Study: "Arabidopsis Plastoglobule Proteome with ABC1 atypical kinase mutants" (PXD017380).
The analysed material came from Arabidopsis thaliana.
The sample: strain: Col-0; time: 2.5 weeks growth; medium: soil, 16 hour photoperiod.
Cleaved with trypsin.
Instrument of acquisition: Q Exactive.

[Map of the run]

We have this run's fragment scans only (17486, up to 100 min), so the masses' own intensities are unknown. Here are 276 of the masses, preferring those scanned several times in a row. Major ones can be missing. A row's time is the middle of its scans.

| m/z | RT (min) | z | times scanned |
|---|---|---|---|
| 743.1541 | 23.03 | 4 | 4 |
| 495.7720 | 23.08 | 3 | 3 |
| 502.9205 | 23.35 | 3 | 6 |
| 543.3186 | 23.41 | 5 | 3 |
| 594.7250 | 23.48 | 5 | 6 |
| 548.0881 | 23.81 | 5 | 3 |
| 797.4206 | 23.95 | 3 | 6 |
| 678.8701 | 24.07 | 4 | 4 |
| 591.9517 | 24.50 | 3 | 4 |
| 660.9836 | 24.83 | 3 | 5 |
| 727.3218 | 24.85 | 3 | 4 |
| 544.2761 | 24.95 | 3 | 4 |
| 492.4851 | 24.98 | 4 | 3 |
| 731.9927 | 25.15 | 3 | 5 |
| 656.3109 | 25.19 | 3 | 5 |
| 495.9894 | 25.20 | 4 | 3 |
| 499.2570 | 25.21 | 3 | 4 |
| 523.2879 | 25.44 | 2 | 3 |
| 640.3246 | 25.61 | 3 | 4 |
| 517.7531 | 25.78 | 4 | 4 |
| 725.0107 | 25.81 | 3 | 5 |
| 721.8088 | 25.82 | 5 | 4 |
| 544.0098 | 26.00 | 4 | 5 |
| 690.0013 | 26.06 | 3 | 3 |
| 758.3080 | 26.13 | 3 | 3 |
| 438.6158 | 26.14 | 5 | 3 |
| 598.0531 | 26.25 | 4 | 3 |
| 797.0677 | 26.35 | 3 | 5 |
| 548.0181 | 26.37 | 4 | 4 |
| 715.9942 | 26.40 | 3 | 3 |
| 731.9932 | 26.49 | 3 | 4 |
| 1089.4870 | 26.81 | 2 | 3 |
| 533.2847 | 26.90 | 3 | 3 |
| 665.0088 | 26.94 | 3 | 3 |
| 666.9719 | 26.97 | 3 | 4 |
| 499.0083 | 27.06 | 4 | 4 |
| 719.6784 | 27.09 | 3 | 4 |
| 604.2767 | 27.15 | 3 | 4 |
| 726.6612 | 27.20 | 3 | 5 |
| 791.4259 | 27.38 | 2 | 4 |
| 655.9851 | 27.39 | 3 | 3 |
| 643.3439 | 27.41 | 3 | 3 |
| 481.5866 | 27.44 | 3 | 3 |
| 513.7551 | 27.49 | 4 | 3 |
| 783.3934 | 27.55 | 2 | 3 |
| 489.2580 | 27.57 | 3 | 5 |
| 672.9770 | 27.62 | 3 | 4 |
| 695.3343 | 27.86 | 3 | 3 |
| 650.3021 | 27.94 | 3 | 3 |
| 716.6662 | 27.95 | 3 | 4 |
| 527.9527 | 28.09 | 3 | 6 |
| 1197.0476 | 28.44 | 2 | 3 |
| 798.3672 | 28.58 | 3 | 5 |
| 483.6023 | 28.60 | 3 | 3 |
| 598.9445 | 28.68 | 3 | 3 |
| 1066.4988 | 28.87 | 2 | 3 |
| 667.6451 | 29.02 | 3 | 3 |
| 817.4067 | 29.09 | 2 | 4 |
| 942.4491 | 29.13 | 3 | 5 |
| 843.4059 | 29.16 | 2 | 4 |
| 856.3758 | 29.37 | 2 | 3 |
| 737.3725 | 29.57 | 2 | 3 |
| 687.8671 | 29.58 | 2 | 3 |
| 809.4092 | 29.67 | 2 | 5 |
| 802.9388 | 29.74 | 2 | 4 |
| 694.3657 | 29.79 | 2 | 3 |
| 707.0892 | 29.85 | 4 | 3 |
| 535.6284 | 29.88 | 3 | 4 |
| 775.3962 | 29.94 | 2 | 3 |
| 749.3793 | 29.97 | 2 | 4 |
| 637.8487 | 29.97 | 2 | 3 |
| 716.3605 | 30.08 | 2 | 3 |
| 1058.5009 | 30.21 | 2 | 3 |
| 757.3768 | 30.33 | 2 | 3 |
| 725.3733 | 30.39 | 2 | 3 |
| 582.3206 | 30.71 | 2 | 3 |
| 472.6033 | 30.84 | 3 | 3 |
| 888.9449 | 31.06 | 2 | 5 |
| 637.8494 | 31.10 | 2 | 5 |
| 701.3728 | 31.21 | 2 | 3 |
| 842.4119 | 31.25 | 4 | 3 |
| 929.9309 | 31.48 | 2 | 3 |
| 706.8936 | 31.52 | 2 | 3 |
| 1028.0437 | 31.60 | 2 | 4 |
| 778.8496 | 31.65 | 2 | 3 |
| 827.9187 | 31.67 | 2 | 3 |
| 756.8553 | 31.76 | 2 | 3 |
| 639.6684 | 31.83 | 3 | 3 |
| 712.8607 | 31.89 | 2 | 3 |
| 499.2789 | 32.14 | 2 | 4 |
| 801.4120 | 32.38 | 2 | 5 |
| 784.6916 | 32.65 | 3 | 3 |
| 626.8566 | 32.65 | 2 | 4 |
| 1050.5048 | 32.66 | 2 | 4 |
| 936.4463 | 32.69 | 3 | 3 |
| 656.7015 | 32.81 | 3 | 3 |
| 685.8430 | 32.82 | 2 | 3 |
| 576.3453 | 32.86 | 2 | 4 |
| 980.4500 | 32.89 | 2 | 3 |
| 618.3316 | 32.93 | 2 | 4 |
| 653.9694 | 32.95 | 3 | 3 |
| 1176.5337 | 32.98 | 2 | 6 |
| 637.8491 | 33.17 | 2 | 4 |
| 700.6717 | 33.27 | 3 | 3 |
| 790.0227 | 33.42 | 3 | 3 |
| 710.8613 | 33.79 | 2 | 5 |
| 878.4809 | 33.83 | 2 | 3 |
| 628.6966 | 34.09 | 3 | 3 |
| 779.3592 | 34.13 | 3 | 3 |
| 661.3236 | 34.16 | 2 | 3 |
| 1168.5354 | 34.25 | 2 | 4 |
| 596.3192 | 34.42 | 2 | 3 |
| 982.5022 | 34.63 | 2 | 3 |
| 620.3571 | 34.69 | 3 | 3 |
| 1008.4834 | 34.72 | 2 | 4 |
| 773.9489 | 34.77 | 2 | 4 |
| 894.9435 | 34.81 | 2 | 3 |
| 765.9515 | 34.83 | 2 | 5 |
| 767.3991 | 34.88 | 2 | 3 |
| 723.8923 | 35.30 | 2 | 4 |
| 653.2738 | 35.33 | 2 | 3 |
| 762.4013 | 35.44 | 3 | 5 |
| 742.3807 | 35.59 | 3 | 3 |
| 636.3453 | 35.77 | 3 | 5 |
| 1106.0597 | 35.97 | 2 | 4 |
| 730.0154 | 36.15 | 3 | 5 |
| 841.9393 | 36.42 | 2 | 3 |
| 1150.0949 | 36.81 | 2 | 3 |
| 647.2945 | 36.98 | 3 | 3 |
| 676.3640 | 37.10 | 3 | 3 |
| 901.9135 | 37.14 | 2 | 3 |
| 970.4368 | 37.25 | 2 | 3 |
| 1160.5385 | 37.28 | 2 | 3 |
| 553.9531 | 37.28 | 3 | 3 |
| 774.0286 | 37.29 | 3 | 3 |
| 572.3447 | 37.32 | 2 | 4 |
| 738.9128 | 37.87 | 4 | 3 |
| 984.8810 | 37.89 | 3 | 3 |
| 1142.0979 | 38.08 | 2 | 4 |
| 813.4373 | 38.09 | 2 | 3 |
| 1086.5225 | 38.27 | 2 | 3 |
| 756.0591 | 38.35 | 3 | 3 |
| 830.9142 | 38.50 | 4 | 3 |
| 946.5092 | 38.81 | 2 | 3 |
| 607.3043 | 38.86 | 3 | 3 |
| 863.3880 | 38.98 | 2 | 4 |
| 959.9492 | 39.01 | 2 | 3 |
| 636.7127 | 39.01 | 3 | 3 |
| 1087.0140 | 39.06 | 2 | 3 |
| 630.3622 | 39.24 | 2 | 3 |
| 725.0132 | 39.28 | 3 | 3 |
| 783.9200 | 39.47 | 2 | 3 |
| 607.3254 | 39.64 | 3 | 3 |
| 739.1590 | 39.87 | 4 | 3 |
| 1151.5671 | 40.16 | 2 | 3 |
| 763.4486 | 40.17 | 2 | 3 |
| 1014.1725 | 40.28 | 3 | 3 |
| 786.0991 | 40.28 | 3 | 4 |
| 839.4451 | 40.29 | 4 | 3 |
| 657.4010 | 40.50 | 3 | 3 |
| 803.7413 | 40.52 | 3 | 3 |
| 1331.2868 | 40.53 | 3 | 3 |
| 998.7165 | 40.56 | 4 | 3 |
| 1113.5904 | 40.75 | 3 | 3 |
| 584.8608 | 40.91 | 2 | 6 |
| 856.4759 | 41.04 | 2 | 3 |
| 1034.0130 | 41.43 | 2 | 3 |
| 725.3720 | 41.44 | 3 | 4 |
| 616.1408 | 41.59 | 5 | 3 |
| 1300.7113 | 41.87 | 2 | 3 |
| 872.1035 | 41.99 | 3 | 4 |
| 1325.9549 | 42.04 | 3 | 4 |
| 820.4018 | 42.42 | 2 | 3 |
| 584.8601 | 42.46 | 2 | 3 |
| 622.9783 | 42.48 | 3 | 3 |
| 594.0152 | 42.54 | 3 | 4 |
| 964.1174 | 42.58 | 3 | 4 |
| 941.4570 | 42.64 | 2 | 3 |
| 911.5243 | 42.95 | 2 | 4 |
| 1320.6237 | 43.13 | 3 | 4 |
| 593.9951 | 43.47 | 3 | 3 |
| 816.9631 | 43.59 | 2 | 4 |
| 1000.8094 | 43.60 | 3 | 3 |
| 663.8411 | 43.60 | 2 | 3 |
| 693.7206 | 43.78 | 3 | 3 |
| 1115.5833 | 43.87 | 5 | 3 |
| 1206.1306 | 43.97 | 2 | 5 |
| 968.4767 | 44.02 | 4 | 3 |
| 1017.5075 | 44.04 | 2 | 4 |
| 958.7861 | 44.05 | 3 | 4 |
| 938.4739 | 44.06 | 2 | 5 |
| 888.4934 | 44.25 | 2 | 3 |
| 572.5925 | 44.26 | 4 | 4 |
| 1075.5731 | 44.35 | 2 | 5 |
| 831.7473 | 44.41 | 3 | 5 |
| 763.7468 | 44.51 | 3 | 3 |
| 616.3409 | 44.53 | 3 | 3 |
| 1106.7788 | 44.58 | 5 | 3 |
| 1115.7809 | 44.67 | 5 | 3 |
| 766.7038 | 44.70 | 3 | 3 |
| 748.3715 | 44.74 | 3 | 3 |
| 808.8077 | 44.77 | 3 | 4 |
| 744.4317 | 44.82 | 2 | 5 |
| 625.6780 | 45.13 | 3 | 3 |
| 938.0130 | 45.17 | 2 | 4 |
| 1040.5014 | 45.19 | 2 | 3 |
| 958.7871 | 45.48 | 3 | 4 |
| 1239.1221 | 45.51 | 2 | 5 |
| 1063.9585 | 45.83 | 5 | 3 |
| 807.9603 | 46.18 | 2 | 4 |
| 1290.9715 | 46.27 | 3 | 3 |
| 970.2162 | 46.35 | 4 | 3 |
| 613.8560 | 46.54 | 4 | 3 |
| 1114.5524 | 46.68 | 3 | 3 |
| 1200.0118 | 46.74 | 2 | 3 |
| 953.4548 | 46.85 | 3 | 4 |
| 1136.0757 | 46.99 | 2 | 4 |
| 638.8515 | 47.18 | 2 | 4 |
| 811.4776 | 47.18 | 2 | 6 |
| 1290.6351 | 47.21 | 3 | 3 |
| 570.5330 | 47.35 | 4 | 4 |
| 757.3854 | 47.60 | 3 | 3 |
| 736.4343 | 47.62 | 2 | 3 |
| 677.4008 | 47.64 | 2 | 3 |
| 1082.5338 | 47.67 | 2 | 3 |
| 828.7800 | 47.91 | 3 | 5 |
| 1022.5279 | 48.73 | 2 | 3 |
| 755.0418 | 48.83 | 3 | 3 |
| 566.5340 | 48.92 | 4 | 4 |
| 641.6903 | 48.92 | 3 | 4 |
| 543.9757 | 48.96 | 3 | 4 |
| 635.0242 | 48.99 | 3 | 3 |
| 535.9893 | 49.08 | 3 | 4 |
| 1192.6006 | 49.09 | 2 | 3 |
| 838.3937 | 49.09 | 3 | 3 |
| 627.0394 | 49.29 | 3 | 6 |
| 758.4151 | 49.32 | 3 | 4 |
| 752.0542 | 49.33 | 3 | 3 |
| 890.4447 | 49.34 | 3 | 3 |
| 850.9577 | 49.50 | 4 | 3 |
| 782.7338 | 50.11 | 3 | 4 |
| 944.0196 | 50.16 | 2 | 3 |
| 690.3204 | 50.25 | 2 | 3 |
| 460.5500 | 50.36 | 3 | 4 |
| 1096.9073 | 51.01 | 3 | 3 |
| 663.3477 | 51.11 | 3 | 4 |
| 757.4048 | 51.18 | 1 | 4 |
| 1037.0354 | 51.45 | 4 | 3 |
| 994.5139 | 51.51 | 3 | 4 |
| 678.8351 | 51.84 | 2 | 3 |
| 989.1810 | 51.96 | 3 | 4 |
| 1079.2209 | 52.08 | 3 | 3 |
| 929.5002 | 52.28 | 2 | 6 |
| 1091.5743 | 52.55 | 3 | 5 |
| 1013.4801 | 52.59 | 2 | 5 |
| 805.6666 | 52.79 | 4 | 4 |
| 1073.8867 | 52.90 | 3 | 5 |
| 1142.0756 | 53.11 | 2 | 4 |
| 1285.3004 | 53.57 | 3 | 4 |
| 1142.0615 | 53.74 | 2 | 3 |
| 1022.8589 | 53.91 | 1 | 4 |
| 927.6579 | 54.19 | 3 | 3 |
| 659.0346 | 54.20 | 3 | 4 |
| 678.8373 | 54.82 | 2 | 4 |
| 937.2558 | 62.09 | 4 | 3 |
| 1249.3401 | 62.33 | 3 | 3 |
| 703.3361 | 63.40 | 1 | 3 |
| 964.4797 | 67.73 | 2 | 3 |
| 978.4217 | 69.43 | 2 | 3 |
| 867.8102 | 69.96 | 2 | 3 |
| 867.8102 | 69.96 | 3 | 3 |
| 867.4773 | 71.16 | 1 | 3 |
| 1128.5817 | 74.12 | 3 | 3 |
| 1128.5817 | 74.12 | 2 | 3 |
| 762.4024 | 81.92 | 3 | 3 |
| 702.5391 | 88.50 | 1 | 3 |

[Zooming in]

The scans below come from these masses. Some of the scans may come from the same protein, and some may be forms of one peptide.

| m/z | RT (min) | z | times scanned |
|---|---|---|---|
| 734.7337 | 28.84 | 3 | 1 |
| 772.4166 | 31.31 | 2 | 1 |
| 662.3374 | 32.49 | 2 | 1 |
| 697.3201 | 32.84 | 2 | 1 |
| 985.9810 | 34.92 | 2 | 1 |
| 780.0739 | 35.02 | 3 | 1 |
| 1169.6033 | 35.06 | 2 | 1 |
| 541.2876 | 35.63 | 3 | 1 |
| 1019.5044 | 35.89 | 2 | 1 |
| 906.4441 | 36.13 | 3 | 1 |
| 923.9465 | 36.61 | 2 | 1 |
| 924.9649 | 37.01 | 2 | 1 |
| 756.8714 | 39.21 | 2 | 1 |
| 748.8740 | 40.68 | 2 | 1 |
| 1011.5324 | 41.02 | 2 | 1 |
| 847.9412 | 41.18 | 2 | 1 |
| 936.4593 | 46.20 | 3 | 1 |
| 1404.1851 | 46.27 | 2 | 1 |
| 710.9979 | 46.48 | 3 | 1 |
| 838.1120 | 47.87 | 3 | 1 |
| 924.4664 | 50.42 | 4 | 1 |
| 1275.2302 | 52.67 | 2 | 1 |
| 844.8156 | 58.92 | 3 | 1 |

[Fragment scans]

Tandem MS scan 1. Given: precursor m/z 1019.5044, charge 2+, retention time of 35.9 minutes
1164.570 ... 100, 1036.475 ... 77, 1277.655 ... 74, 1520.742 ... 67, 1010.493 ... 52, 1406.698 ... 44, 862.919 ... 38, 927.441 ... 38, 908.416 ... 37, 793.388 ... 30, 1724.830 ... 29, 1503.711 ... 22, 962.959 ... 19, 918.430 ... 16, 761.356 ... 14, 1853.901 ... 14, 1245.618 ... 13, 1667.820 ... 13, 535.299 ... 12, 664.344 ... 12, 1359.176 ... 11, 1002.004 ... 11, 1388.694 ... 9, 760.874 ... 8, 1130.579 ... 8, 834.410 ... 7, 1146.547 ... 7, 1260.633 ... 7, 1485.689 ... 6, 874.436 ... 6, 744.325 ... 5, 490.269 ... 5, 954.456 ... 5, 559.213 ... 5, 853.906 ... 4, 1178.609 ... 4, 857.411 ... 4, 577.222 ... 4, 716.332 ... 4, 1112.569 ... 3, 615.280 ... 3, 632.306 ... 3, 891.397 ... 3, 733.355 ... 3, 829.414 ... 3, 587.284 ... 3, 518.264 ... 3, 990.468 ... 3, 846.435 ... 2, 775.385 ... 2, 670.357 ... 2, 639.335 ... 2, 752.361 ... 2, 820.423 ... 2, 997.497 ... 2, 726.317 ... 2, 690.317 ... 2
Fragment ions: y4 (535.299); y5 (664.344); y6 (793.388); y7 (908.416); y8 (1036.475); y9 (1164.570); y10 (1277.655); y10^2+ (639.335); y11 (1406.698); y12 (1520.742); y12^2+ (760.874); y13 (1667.820); y13^2+ (834.410); y14 (1724.830); y14^2+ (862.919); y15^2+ (927.441); y16^2+ (962.959); b5 (518.264); b6 (632.306); b7 (761.356); b8 (874.436); b11 (1245.618); b13 (1503.711); b13^2+ (752.361); y7-NH3 (891.397); y10-NH3 (1260.633); y11-H2O (1388.694); y15-H2O^2+ (918.430); y16-NH3^2+ (954.456); b6-NH3 (615.280); b7-NH3 (744.325); b8-NH3 (857.411); b10-H2O (1112.569); b13-H2O (1485.689); a5 (490.269); a7 (733.355); a8 (846.435); parent-H2O^2+ (1010.493)
Likeliest peptide: LAEGFNELKQDEENFVR
Posterior probability: 99%
Source protein: Violaxanthin de-epoxidase, chloroplastic (VDE1, Q39249)

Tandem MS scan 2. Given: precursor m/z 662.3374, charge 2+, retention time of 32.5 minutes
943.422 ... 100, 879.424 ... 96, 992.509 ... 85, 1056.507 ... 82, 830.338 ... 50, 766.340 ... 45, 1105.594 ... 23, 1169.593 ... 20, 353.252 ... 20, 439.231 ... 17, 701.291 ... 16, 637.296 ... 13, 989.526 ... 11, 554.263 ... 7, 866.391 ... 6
Fragment ions: y3 (439.231); y4 (554.263); y5 (701.291); y6 (830.338); y7 (943.422); y8 (1056.507); y9 (1169.593); y5-CH4SO (637.296); y6-CH4SO (766.340); y7-CH4SO (879.424); y8-CH4SO (992.509); y9-CH4SO (1105.594)
Likeliest peptide: GPIILEM(+15.99)DTYR
Posterior probability: 99%
Source protein: Pyruvate dehydrogenase E1 component subunit alpha-1, mitochondrial (E1 ALPHA, P52901) (or a close relative)

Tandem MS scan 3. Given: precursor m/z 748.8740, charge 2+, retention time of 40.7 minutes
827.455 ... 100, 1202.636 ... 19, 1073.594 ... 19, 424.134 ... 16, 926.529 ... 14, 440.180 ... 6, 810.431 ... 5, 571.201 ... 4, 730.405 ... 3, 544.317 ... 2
Fragment ions: y5 (544.317); y6 (730.405); y7 (827.455); y8 (926.529); y9 (1073.594); y10 (1202.636); y7-NH3 (810.431); internal YEF (440.180)
Likeliest peptide: MYEFVPWNGVVR
Posterior probability: 99%
Source protein: Tocopherol cyclase, chloroplastic (VTE1, Q94FY7)

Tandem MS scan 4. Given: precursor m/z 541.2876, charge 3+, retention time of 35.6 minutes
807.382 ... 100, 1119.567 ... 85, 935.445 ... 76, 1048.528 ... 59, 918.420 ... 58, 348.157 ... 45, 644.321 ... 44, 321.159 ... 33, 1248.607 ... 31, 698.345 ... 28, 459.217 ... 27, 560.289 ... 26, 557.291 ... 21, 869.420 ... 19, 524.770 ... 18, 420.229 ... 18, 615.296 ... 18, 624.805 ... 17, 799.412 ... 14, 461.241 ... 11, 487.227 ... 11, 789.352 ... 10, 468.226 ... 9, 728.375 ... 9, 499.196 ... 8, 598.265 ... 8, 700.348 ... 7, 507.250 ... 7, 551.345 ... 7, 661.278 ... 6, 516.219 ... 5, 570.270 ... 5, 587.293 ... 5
Fragment ions: y2 (321.159); y3 (420.229); y4 (557.291); y5 (644.321); y6 (807.382); y7 (935.445); y7^2+ (468.226); y8 (1048.528); y8^2+ (524.770); y9 (1119.567); y9^2+ (560.289); y10 (1248.607); y10^2+ (624.805); y11^2+ (698.345); y7-NH3 (918.420); y7-H2O^2+ (459.217); internal FEA (348.157); internal LFEA (461.241); internal QYSH (516.219)
Likeliest peptide: LLFEALQYSHVC(+71.04)K
Posterior probability: 75%
Source protein: Sedoheptulose-1,7-bisphosphatase, chloroplastic (At3g55800, P46283), if the peptide is right

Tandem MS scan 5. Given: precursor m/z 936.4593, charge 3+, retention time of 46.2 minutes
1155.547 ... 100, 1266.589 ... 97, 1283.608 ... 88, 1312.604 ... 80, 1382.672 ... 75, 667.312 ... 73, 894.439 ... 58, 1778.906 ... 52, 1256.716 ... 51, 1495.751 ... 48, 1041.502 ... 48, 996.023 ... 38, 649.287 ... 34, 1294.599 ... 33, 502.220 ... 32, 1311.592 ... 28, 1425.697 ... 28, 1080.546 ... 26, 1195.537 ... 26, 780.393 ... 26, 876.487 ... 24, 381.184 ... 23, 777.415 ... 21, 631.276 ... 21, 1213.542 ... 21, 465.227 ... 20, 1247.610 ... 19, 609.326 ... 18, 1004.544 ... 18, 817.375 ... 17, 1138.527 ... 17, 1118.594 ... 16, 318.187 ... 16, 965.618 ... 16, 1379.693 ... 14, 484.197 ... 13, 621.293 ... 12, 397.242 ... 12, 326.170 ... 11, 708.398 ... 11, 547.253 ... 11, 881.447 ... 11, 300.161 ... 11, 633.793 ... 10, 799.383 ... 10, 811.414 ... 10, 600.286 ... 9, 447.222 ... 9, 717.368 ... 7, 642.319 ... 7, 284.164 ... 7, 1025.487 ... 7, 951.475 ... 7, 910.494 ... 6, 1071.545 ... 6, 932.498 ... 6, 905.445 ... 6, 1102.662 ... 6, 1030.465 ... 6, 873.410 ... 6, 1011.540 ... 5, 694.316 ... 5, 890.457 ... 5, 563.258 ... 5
Fragment ions: y6 (667.312); y7 (780.393); y8 (894.439); y9 (1041.502); y10 (1155.547); y11 (1283.608); y12 (1382.672); y13 (1495.751); y16 (1778.906); b5 (502.220); b6 (649.287); b8 (817.375); b12 (1213.542); b13 (1312.604); b14 (1425.697); y10-NH3 (1138.527); y11-NH3 (1266.589); y11-NH3^2+ (633.793); y16-NH3^2+ (881.447); y20-NH3^2+ (1071.545); b5-H2O (484.197); b6-H2O (631.276); b12-H2O (1195.537); b13-H2O (1294.599); a6 (621.293); internal PSV (284.164); internal LGEF (447.222); internal PDPSVL (609.326)
Likeliest peptide: SDLGEFPAPDPSVLVQNFNISDFNGK
Posterior probability: 99%
Source protein: Violaxanthin de-epoxidase, chloroplastic (VDE1, Q39249)

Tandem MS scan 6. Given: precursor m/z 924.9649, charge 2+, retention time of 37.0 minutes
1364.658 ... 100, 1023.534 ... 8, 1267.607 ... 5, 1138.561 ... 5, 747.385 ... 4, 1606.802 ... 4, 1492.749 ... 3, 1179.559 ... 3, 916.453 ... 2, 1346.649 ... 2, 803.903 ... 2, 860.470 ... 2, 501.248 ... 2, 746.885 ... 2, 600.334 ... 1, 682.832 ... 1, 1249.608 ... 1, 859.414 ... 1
Fragment ions: y3 (501.248); y5 (747.385); y6 (860.470); y7 (1023.534); y8 (1138.561); y9 (1267.607); y10 (1364.658); y10^2+ (682.832); y11 (1492.749); y11^2+ (746.885); y12 (1606.802); y12^2+ (803.903); b10 (1249.608); y10-H2O (1346.649); y13-H2O^2+ (859.414); parent-NH3^2+ (916.453)
Likeliest peptide: IENKPEDYIFVYYR
Posterior probability: 99%
Source protein: Violaxanthin de-epoxidase, chloroplastic (VDE1, Q39249)

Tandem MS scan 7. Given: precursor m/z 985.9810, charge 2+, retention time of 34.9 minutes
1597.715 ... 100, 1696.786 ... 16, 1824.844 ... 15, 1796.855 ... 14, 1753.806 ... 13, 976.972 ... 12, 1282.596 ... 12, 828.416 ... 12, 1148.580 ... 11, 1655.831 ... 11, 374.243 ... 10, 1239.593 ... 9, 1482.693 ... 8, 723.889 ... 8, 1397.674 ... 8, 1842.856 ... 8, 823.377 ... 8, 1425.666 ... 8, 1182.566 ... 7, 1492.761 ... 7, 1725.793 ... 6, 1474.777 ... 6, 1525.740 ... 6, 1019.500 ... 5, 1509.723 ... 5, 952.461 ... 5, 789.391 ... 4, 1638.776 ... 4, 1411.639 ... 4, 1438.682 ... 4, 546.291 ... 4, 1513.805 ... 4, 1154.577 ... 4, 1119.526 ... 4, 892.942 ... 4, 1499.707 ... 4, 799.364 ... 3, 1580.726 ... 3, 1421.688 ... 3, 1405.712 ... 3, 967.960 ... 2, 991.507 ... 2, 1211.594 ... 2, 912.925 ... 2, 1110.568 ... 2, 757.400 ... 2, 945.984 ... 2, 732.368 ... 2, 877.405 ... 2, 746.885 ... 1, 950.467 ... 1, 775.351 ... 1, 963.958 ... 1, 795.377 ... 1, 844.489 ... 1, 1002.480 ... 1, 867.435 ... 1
Fragment ions: y4 (374.243); y6 (546.291); y7 (732.368); y8 (789.391); y9 (952.461); y11 (1148.580); y14 (1492.761); y14^2+ (746.885); y15 (1655.831); y15^2+ (828.416); y16^2+ (892.942); b6 (823.377); b8 (1019.500); b9 (1182.566); b10 (1239.593); b11 (1425.666); b12 (1482.693); b13 (1597.715); b13^2+ (799.364); b14 (1696.786); b15 (1753.806); b15^2+ (877.405); b16 (1824.844); b16^2+ (912.925); b8-NH3 (1002.480); a8 (991.507); a10 (1211.594); a11 (1397.674); a16 (1796.855); parent-H2O^2+ (976.972)
Likeliest peptide: WEYSTRPVYGWGDVGAK
Posterior probability: 99%
Source protein: Tocopherol cyclase, chloroplastic (VTE1, Q94FY7)

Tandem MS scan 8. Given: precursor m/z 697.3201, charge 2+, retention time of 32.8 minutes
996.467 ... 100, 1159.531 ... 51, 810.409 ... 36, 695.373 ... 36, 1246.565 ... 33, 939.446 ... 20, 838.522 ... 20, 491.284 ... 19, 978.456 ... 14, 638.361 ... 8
Fragment ions: y5 (491.284); y7 (695.373); y8 (810.409); y9 (939.446); y10 (996.467); y11 (1159.531); y12 (1246.565); y10-H2O (978.456)
Likeliest peptide: FSYGEDGFGTVSK
Posterior probability: 99%
Source protein: Branched-chain-amino-acid aminotransferase 5, chloroplastic (BCAT5, Q9FYA6)

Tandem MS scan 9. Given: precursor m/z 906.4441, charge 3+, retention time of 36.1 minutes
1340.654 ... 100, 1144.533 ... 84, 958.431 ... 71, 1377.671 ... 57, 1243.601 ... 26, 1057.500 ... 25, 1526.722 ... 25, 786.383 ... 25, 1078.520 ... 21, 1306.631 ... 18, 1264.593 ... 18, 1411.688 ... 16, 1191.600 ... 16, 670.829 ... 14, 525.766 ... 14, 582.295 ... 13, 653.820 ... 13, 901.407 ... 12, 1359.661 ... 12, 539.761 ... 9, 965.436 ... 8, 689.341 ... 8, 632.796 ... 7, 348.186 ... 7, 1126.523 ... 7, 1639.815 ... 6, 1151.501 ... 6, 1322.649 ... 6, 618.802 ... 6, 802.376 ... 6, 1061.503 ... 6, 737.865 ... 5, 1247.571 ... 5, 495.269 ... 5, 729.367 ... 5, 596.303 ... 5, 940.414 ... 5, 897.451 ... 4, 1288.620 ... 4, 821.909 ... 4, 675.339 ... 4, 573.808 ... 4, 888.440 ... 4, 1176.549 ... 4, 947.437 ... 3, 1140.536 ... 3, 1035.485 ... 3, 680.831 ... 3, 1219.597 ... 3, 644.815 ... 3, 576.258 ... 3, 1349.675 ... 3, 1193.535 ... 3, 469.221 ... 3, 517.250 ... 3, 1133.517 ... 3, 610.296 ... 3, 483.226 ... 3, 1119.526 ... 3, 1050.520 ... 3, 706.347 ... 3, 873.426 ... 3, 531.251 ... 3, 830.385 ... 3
Fragment ions: no ion series assigned
Likeliest peptide: unidentified

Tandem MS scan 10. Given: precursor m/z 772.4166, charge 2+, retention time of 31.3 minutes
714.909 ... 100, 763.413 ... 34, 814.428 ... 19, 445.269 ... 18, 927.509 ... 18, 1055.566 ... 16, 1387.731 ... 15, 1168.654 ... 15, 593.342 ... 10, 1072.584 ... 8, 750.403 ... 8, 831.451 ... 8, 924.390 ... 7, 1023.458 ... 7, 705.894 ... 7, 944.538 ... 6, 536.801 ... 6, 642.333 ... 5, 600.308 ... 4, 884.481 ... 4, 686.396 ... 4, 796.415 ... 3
Fragment ions: y3 (445.269); y7 (831.451); y8 (944.538); y9 (1072.584); y9^2+ (536.801); y10^2+ (593.342); y12^2+ (686.396); y13^2+ (714.909); b6 (600.308); b8 (814.428); y5-NH3 (642.333); y8-NH3 (927.509); y9-NH3 (1055.566); y10-NH3 (1168.654); y13-H2O^2+ (705.894); b8-H2O (796.415); parent-H2O^2+ (763.413)
Likeliest peptide: DGSVLQLTAVDNRR
Posterior probability: 99%
Source protein: ATP-dependent zinc metalloprotease FTSH 5, chloroplastic (FTSH5, Q9FH02)

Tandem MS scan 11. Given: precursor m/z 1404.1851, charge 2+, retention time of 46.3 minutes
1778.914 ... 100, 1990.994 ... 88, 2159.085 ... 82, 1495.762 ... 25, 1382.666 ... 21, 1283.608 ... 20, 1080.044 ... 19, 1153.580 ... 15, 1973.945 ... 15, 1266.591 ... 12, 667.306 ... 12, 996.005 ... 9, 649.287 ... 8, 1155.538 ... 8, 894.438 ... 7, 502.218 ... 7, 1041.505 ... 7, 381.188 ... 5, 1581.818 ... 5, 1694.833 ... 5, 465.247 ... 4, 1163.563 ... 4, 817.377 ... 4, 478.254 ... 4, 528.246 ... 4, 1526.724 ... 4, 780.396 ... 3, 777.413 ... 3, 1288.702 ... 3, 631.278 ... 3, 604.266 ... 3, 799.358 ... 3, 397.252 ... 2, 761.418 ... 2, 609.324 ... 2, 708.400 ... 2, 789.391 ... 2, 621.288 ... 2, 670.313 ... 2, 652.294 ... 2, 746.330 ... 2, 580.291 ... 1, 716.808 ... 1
Same neutral mass as scan 5, in a different charge state and at about the same time. Shared peaks include that scan's y7, y8, y9, y10, y11, y12, y13 and y16.
Fragment ions: y4 (465.247); y6 (667.306); y7 (780.396); y8 (894.438); y9 (1041.505); y10 (1155.538); y11 (1283.608); y12 (1382.666); y13 (1495.762); y16 (1778.914); y18 (1990.994); y18^2+ (996.005); y20 (2159.085); y20^2+ (1080.044); y21^2+ (1153.580); b5 (502.218); b6 (649.287); b7 (746.330); b8 (817.377); y11-NH3 (1266.591); b6-H2O (631.278); b8-H2O (799.358); a6 (621.288); internal PDPSVL (609.324)
Likeliest peptide: SDLGEFPAPDPSVLVQNFNISDFNGK
Posterior probability: 99%
Source protein: Violaxanthin de-epoxidase, chloroplastic (VDE1, Q39249)

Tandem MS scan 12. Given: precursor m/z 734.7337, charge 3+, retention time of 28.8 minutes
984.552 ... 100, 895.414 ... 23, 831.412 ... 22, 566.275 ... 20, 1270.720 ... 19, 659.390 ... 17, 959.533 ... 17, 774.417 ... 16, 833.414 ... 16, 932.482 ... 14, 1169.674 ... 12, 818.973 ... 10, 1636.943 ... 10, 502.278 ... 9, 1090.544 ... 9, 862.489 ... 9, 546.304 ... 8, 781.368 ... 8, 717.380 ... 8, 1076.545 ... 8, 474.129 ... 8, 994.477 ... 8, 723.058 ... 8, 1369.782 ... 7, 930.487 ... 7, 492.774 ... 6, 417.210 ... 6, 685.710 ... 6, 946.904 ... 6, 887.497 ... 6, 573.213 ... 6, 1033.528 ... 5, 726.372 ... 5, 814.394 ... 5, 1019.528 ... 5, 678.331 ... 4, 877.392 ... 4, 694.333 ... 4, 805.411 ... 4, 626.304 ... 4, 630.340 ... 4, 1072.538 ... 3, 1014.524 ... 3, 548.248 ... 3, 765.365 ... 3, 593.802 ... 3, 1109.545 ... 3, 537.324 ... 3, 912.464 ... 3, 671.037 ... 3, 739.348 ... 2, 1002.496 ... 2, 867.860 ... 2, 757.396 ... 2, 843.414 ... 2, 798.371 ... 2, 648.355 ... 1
Fragment ions: y6 (546.304); y7 (659.390); y8 (774.417); y9 (887.497); y10 (984.552); y10^2+ (492.774); y12 (1169.674); y13 (1270.720); y14 (1369.782); y17 (1636.943); y17^2+ (818.973); y18^2+ (862.489); y20^2+ (959.533); y21^3+ (685.710); b8 (833.414); b8^2+ (417.210); b9 (932.482); b10 (1033.528); b11 (1090.544); b21^2+ (1014.524); y8-NH3 (757.396); y21-NH3^2+ (1019.528); b11-H2O (1072.538); a8 (805.411)
Likeliest peptide: FHGHSPAVVTGKPIDLGGSLGR
Posterior probability: 99%
Source protein: Glutamate dehydrogenase 2 (GDH2, Q38946) (or a close relative)

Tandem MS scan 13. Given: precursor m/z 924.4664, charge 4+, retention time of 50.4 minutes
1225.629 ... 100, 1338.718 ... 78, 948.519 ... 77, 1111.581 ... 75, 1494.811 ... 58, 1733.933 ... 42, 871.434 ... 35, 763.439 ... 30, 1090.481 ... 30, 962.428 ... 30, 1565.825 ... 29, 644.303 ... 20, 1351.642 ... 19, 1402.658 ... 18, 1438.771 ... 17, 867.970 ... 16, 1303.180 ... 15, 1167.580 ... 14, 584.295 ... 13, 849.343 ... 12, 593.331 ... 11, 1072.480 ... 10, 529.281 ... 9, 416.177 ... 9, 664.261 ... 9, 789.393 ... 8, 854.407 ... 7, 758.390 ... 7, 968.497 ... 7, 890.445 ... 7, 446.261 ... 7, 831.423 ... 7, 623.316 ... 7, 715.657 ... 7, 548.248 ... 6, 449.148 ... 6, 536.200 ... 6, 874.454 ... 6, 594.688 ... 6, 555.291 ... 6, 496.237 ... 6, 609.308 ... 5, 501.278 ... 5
Fragment ions: y4 (446.261); y5 (593.331); y7 (763.439); y9 (948.519); y10 (1111.581); y11 (1225.629); y12 (1338.718); y14 (1494.811); y15 (1565.825); y17 (1733.933); b5 (536.200); b6 (664.261); b8 (849.343); b9 (962.428); b10 (1090.481); b10-H2O (1072.480); internal PFGNI (529.281); internal PFGNID (644.303)
Likeliest peptide: DGEFSQGQLQPFGNIDINPAAGVLNYGQGLFEGLK at M+1
Posterior probability: 85%
Source protein: Branched-chain-amino-acid aminotransferase 5, chloroplastic (BCAT5, Q9FYA6)

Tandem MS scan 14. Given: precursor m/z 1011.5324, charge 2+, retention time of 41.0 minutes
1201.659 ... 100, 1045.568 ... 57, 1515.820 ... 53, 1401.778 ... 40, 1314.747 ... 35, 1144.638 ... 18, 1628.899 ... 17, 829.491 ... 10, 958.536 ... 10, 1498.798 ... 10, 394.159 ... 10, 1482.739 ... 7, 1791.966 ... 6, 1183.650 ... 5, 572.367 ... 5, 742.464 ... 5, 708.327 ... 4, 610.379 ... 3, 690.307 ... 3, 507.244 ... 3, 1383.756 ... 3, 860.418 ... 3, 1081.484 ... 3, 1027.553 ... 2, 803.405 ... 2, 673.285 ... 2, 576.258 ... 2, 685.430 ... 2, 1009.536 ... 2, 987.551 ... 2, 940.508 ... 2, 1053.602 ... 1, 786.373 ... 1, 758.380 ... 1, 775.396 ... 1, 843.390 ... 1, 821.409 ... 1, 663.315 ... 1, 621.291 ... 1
Fragment ions: y7 (742.464); y8 (829.491); y9 (958.536); y10 (1045.568); y11 (1144.638); y12 (1201.659); y13 (1314.747); y14 (1401.778); y15 (1515.820); y16 (1628.899); y17 (1791.966); b3 (394.159); b4 (507.244); b5 (621.291); b6 (708.327); b7 (821.409); y10-H2O (1027.553); y12-H2O (1183.650); y14-H2O (1383.756); y15-NH3 (1498.798); b6-H2O (690.307); b7-H2O (803.405); b8-H2O (860.418)
Likeliest peptide: TEYLNSLGVSESGLGNLIR
Posterior probability: 99%
Source protein: Obg-like ATPase 1 (ENGD-2, F4I3J0)

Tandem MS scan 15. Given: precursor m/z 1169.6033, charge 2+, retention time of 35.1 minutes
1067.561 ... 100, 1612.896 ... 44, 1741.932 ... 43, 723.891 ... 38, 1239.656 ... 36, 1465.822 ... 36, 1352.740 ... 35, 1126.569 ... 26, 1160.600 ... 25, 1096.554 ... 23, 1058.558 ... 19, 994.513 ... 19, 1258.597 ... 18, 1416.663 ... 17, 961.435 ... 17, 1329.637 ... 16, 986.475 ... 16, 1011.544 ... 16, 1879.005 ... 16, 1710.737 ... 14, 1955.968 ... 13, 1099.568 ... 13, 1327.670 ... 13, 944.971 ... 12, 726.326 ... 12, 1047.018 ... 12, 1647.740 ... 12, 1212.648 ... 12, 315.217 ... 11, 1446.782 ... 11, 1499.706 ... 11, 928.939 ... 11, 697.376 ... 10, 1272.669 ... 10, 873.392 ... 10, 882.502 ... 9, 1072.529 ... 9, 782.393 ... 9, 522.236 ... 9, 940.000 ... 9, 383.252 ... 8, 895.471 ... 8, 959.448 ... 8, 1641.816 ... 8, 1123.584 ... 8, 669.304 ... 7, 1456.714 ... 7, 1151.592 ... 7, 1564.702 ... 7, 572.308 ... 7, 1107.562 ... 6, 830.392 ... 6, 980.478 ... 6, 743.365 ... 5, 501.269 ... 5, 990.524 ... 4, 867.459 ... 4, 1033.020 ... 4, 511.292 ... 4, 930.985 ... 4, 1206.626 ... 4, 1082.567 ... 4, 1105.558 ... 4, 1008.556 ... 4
Fragment ions: y5 (697.376); y7 (882.502); y8 (1011.544); y9 (1126.569); y10 (1239.656); y11 (1352.740); y12 (1465.822); y13 (1612.896); y14 (1741.932); y15 (1879.005); y15^2+ (940.000); y16^2+ (990.524); y18^2+ (1067.561); b7 (726.326); b8 (873.392); b9 (986.475); b10 (1099.568); b11 (1212.648); b12 (1327.670); b13 (1456.714); b15 (1641.816); b17 (1955.968); b18^2+ (1047.018); b19^2+ (1096.554); y8-NH3 (994.513); y15-H2O^2+ (930.985); y18-H2O^2+ (1058.558); parent-H2O^2+ (1160.600); internal PGTHE (522.236); internal PGTHEF (669.304)
Likeliest peptide: GFPGTHEFLLLDEGKWQHVK
Posterior probability: 99%
Source protein: Sedoheptulose-1,7-bisphosphatase, chloroplastic (At3g55800, P46283)
Looks chimeric with: MGINPIM(+15.99)M(+15.99)SAGELESGNAGEPAK [z=2] - y5 (501.269); y6 (572.308); y10 (959.448); y11 (1072.529); y13 (1258.597); y14 (1329.637); y15 (1416.663); y17 (1710.737)

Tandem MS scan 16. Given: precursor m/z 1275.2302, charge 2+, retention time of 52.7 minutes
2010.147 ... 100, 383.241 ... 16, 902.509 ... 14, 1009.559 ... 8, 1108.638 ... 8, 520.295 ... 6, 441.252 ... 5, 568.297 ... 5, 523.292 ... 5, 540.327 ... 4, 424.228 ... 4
Fragment ions: y8 (902.509); y19 (2010.147); b4 (441.252); b5-NH3 (523.292); internal PFFK (520.295); internal PLDLE (568.297)
Likeliest peptide: QALQVPLDLESALGLVPFFKPPGL
Posterior probability: 60%
Source protein: Tocopherol cyclase, chloroplastic (VTE1, Q94FY7), if the peptide is right

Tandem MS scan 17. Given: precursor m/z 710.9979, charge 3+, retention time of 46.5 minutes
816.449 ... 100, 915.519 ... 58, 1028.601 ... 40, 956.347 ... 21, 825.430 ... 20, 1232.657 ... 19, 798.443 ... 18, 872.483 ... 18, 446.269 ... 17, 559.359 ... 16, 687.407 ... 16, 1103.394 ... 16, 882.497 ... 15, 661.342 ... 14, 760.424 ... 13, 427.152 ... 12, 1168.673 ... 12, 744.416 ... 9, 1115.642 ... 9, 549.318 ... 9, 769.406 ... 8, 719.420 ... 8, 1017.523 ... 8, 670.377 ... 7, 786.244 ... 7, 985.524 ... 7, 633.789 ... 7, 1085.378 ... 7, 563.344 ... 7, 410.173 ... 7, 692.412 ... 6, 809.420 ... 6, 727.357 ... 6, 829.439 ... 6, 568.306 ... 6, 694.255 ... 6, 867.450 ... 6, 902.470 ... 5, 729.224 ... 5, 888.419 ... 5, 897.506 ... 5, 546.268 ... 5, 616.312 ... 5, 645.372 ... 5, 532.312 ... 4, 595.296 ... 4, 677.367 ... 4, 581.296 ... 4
Fragment ions: y4 (446.269); y6 (687.407); y7 (816.449); y8 (915.519); y9 (1028.601); y11 (1232.657); b6 (729.224); b7 (786.244); b9 (956.347); b10 (1103.394); y6-NH3 (670.377); y7-H2O (798.443); y8-H2O (897.506); b10-H2O (1085.378)
Likeliest peptide: DFMDGM(+31.99)GLGM(+15.99)LVEQLGELK
Posterior probability: 50%
Other possibilities: DFM(+31.99)DGMGLGM(+15.99)LVEQLGELK (confidence 40%)
Same sequence; the site is what is uncertain.
Source protein: ATPase GET3B (GET3B, A1L4Y1)

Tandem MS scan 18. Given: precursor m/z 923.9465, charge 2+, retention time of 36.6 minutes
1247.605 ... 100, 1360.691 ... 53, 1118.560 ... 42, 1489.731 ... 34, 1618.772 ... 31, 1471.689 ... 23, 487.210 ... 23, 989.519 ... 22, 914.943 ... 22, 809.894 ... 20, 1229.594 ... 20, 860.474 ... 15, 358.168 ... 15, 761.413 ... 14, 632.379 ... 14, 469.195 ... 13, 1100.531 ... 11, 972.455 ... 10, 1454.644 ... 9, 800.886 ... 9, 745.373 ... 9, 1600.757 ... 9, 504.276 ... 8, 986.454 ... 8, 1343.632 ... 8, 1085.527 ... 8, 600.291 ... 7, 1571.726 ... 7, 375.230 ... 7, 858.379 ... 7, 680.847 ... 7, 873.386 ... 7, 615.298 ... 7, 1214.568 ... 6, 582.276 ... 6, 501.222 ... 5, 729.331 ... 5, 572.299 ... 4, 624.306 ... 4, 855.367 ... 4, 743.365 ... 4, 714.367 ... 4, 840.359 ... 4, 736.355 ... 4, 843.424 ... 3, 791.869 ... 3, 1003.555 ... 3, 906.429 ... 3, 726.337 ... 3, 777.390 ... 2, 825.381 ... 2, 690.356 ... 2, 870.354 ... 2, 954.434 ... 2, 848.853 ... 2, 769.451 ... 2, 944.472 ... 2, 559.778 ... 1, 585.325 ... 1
Fragment ions: y3 (375.230); y4 (504.276); y6 (761.413); y7 (860.474); y8 (989.519); y9 (1118.560); y9^2+ (559.778); y10 (1247.605); y10^2+ (624.306); y11 (1360.691); y11^2+ (680.847); y12 (1489.731); y12^2+ (745.373); y13 (1618.772); y13^2+ (809.894); b4 (487.210); b5 (600.291); b6 (729.331); b7 (858.379); b11 (1343.632); b13 (1571.726); y10-H2O (1229.594); y10-H2O^2+ (615.298); y12-H2O^2+ (736.355); y13-H2O (1600.757); y13-H2O^2+ (800.886); b4-H2O (469.195); b5-H2O (582.276); b7-H2O (840.359); b12-H2O (1454.644); a5 (572.299); parent-H2O^2+ (914.943); internal EEIE (501.222)
Likeliest peptide: EVEEIEEEVEKEVEK
Posterior probability: 99%
Source protein: Violaxanthin de-epoxidase, chloroplastic (VDE1, Q39249)

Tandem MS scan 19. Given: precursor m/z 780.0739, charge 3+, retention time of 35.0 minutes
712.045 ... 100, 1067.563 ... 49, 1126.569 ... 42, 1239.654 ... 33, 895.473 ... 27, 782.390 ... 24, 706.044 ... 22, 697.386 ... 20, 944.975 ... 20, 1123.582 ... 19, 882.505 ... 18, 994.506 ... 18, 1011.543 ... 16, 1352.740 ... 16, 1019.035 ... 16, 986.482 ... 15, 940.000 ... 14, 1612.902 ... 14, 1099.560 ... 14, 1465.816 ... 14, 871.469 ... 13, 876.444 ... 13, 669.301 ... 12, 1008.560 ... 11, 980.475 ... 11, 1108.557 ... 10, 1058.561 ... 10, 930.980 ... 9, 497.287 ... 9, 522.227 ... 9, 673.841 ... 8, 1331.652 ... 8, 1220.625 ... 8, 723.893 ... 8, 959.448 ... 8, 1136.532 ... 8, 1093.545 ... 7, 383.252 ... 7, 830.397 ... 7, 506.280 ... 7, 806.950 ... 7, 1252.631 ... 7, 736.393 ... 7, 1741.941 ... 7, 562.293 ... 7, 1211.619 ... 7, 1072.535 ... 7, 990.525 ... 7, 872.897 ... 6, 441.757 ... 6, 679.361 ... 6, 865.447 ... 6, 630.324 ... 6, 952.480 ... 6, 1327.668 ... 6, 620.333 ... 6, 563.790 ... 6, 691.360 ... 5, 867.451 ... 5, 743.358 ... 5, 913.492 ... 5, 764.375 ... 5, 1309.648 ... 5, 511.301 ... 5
Same neutral mass as scan 15, at another charge and at about the same time. Shared peaks include that scan's y10, y11, y12, y13, y14, y15^2+, y16^2+ and y18^2+.
Fragment ions: y4 (511.301); y5 (697.386); y7 (882.505); y7^2+ (441.757); y8 (1011.543); y8^2+ (506.280); y9 (1126.569); y9^2+ (563.790); y10 (1239.654); y10^2+ (620.333); y11 (1352.740); y12 (1465.816); y13 (1612.902); y13^2+ (806.950); y14 (1741.941); y14^2+ (871.469); y15^2+ (940.000); y16^2+ (990.525); y17^2+ (1019.035); y18^2+ (1067.563); y18^3+ (712.045); b9 (986.482); b10 (1099.560); b12 (1327.668); y8-NH3 (994.506); y9-H2O (1108.557); y18-H2O^2+ (1058.561); b12-H2O (1309.648); internal PGTHEF (669.301)
Likeliest peptide: GFPGTHEFLLLDEGKWQHVK
Posterior probability: 99%
Source protein: Sedoheptulose-1,7-bisphosphatase, chloroplastic (At3g55800, P46283)

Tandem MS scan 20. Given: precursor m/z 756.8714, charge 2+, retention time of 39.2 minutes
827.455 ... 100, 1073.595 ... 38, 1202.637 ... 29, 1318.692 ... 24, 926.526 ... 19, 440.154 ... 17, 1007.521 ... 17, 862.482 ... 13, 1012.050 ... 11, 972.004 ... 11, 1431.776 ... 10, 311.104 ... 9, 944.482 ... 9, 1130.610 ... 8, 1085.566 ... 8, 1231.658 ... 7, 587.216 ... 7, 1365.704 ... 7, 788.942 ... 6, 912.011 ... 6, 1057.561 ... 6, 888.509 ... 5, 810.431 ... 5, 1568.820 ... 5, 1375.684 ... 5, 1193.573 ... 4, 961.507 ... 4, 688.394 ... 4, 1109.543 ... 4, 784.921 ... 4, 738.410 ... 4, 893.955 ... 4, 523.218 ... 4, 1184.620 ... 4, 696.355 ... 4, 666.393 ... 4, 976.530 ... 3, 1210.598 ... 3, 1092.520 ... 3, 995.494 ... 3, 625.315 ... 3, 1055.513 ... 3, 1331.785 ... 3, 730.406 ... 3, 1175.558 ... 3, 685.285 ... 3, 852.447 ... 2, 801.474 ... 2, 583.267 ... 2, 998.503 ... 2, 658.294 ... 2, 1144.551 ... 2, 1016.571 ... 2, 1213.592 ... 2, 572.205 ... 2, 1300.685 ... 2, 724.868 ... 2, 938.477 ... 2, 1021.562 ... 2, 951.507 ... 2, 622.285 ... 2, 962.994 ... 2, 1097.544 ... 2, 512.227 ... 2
Against scan 3, the neutral mass is about 15.99 Da heavier. The peaks in common include that scan's y6, y7, y8, y9 and y10.
Fragment ions: y6 (730.406); y7 (827.455); y8 (926.526); y9 (1073.595); y10 (1202.637); y11 (1365.704); b2 (311.104); b3 (440.154); b4 (587.216); y7-NH3 (810.431); y10-H2O (1184.620); b4-CH4SO (523.218); b10-CH4SO (1175.558)
Likeliest peptide: M(+15.99)YEFVPWNGVVR
Posterior probability: 99%
Source protein: Tocopherol cyclase, chloroplastic (VTE1, Q94FY7)
Looks chimeric with: VGVAGVMSHISTGGGASLELLEGK [z=3] - y6 (688.394); y7 (801.474); y8 (888.509); b10 (951.507); y10 (1016.571); y12 (1130.610); y13 (1231.658); y14 (1318.692); y15 (1431.776)

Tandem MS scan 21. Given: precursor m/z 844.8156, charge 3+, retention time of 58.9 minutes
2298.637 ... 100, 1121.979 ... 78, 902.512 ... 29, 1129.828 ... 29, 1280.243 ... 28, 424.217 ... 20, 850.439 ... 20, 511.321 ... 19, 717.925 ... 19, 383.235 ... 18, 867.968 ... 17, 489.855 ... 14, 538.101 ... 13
Fragment ions: y4 (383.235); y5 (511.321); y8 (902.512); b4 (424.217)
Likeliest peptide: (-17.03)-QALQVPLDLESALGLVPFFKPPGL
Posterior probability: 60%
Source protein: Tocopherol cyclase, chloroplastic (VTE1, Q94FY7), if the peptide is right

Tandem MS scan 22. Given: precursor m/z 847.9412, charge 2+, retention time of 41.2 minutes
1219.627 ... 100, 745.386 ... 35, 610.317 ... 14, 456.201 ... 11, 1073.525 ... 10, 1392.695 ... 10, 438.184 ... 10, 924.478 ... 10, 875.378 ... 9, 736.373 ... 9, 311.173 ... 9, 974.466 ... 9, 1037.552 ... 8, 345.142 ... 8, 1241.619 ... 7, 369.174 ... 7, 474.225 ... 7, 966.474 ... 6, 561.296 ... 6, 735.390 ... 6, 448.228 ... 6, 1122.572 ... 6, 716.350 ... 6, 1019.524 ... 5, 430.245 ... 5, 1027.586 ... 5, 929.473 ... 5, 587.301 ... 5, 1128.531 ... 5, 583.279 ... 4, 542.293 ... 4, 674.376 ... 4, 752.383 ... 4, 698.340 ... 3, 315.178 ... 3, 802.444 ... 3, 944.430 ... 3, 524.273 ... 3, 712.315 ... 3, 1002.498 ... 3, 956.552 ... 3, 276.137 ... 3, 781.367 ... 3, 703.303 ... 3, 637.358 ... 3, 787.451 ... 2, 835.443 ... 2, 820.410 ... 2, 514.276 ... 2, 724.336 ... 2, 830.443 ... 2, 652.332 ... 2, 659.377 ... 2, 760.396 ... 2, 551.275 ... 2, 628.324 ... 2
Fragment ions: y5 (637.358); y6 (752.383); y8 (966.474); y10 (1122.572); y11 (1219.627); y11^2+ (610.317); b3 (276.137); y9-H2O^2+ (524.273)
Likeliest peptide: AGFSLPGVDVDEYVVK
Posterior probability: 85%
Source protein: Putative methyltransferase At1g22800, mitochondrial (At1g22800, O80543)

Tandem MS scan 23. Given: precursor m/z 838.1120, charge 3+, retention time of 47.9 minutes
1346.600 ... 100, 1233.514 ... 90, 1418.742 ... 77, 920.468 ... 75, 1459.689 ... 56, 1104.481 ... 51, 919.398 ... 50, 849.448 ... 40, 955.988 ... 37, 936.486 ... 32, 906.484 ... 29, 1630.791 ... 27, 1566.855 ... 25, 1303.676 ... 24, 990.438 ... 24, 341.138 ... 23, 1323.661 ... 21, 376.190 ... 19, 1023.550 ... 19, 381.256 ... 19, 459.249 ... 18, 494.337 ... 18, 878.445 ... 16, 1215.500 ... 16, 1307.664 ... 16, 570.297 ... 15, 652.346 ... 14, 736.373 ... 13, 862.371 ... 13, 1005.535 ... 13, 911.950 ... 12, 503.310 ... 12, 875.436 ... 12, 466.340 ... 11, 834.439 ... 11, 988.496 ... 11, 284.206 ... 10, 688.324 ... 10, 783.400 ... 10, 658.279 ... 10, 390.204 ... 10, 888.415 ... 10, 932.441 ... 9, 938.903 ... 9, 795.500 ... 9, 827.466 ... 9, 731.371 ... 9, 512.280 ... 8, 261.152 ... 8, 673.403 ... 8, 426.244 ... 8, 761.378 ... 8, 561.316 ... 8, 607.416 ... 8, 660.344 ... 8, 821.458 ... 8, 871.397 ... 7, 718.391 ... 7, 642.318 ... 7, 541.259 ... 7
Fragment ions: y6 (658.279); y8 (862.371); y9 (919.398); y10 (990.438); y11 (1104.481); y12 (1233.514); y13 (1346.600); y14 (1459.689); y18^2+ (920.468); y19^2+ (955.988); y20^2+ (1005.535); b6 (673.403); y12-H2O (1215.500); y18-NH3^2+ (911.950); internal FEV (376.190); internal LFE (390.204); internal PLGLL (494.337); internal PLGLLI (607.416)
Likeliest peptide: LLFEVAPLGLLIENAGGFS(+27.99)SDGHK
Posterior probability: 20%
Other possibilities: LLFEVAPLGLLIENAGGFSS(+27.99)DGHK (confidence 20%)
Same sequence; the site is what is uncertain.
Source protein: Sedoheptulose-1,7-bisphosphatase, chloroplastic (At3g55800, P46283), if the peptide is right

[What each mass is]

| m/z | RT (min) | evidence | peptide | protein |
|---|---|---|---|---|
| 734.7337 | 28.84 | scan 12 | FHGHSPAVVTGKPIDLGGSLGR | GDH2 (or a close relative) |
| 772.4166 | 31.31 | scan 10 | DGSVLQLTAVDNRR | FTSH5 |
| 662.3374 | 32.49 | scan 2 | GPIILEM(+15.99)DTYR | E1 ALPHA (or a close relative) |
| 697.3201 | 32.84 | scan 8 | FSYGEDGFGTVSK | BCAT5 |
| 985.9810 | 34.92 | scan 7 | WEYSTRPVYGWGDVGAK | VTE1 |
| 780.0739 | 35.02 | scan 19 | GFPGTHEFLLLDEGKWQHVK | At3g55800 |
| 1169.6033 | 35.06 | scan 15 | GFPGTHEFLLLDEGKWQHVK | At3g55800 |
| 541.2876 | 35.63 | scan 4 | LLFEALQYSHVC(+71.04)K (uncertain) | At3g55800, if the peptide is right |
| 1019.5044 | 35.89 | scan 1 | LAEGFNELKQDEENFVR | VDE1 |
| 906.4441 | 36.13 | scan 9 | no label | - |
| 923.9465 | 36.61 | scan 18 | EVEEIEEEVEKEVEK | VDE1 |
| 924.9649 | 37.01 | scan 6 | IENKPEDYIFVYYR | VDE1 |
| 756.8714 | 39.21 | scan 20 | M(+15.99)YEFVPWNGVVR | VTE1 |
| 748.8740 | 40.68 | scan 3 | MYEFVPWNGVVR | VTE1 |
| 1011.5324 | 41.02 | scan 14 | TEYLNSLGVSESGLGNLIR | ENGD-2 |
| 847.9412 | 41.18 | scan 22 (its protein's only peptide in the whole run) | AGFSLPGVDVDEYVVK | At1g22800 (rests on one peptide) |
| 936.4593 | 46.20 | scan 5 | SDLGEFPAPDPSVLVQNFNISDFNGK | VDE1 |
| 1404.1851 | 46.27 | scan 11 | SDLGEFPAPDPSVLVQNFNISDFNGK | VDE1 |
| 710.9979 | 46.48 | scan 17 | DFMDGM(+31.99)GLGM(+15.99)LVEQLGELK (site uncertain) | GET3B |
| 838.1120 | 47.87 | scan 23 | LLFEVAPLGLLIENAGGFS(+27.99)SDGHK (only a guess) | At3g55800, if the peptide is right |
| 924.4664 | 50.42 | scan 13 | DGEFSQGQLQPFGNIDINPAAGVLNYGQGLFEGLK at M+1 | BCAT5 |
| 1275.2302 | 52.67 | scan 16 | QALQVPLDLESALGLVPFFKPPGL (uncertain) | VTE1, if the peptide is right |
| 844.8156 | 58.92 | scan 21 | (-17.03)-QALQVPLDLESALGLVPFFKPPGL (uncertain) | VTE1, if the peptide is right |

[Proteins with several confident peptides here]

- Scans 1, 5, 6, 11 and 18: 4 peptides of Violaxanthin de-epoxidase, chloroplastic (VDE1, Q39249). These scans cover residues 190-215, 299-312, 386-400 and 412-428 of its 462 residues.
- Scans 3, 7 and 20: 2 peptides of Tocopherol cyclase, chloroplastic (VTE1, Q94FY7). These scans cover residues 227-243 and 349-360 of its 488 residues. Scans 16 and 21 may belong here too.
- Scans 8 and 13: 2 peptides of Branched-chain-amino-acid aminotransferase 5, chloroplastic (BCAT5, Q9FYA6). These scans cover residues 105-139 and 378-390 of its 415 residues.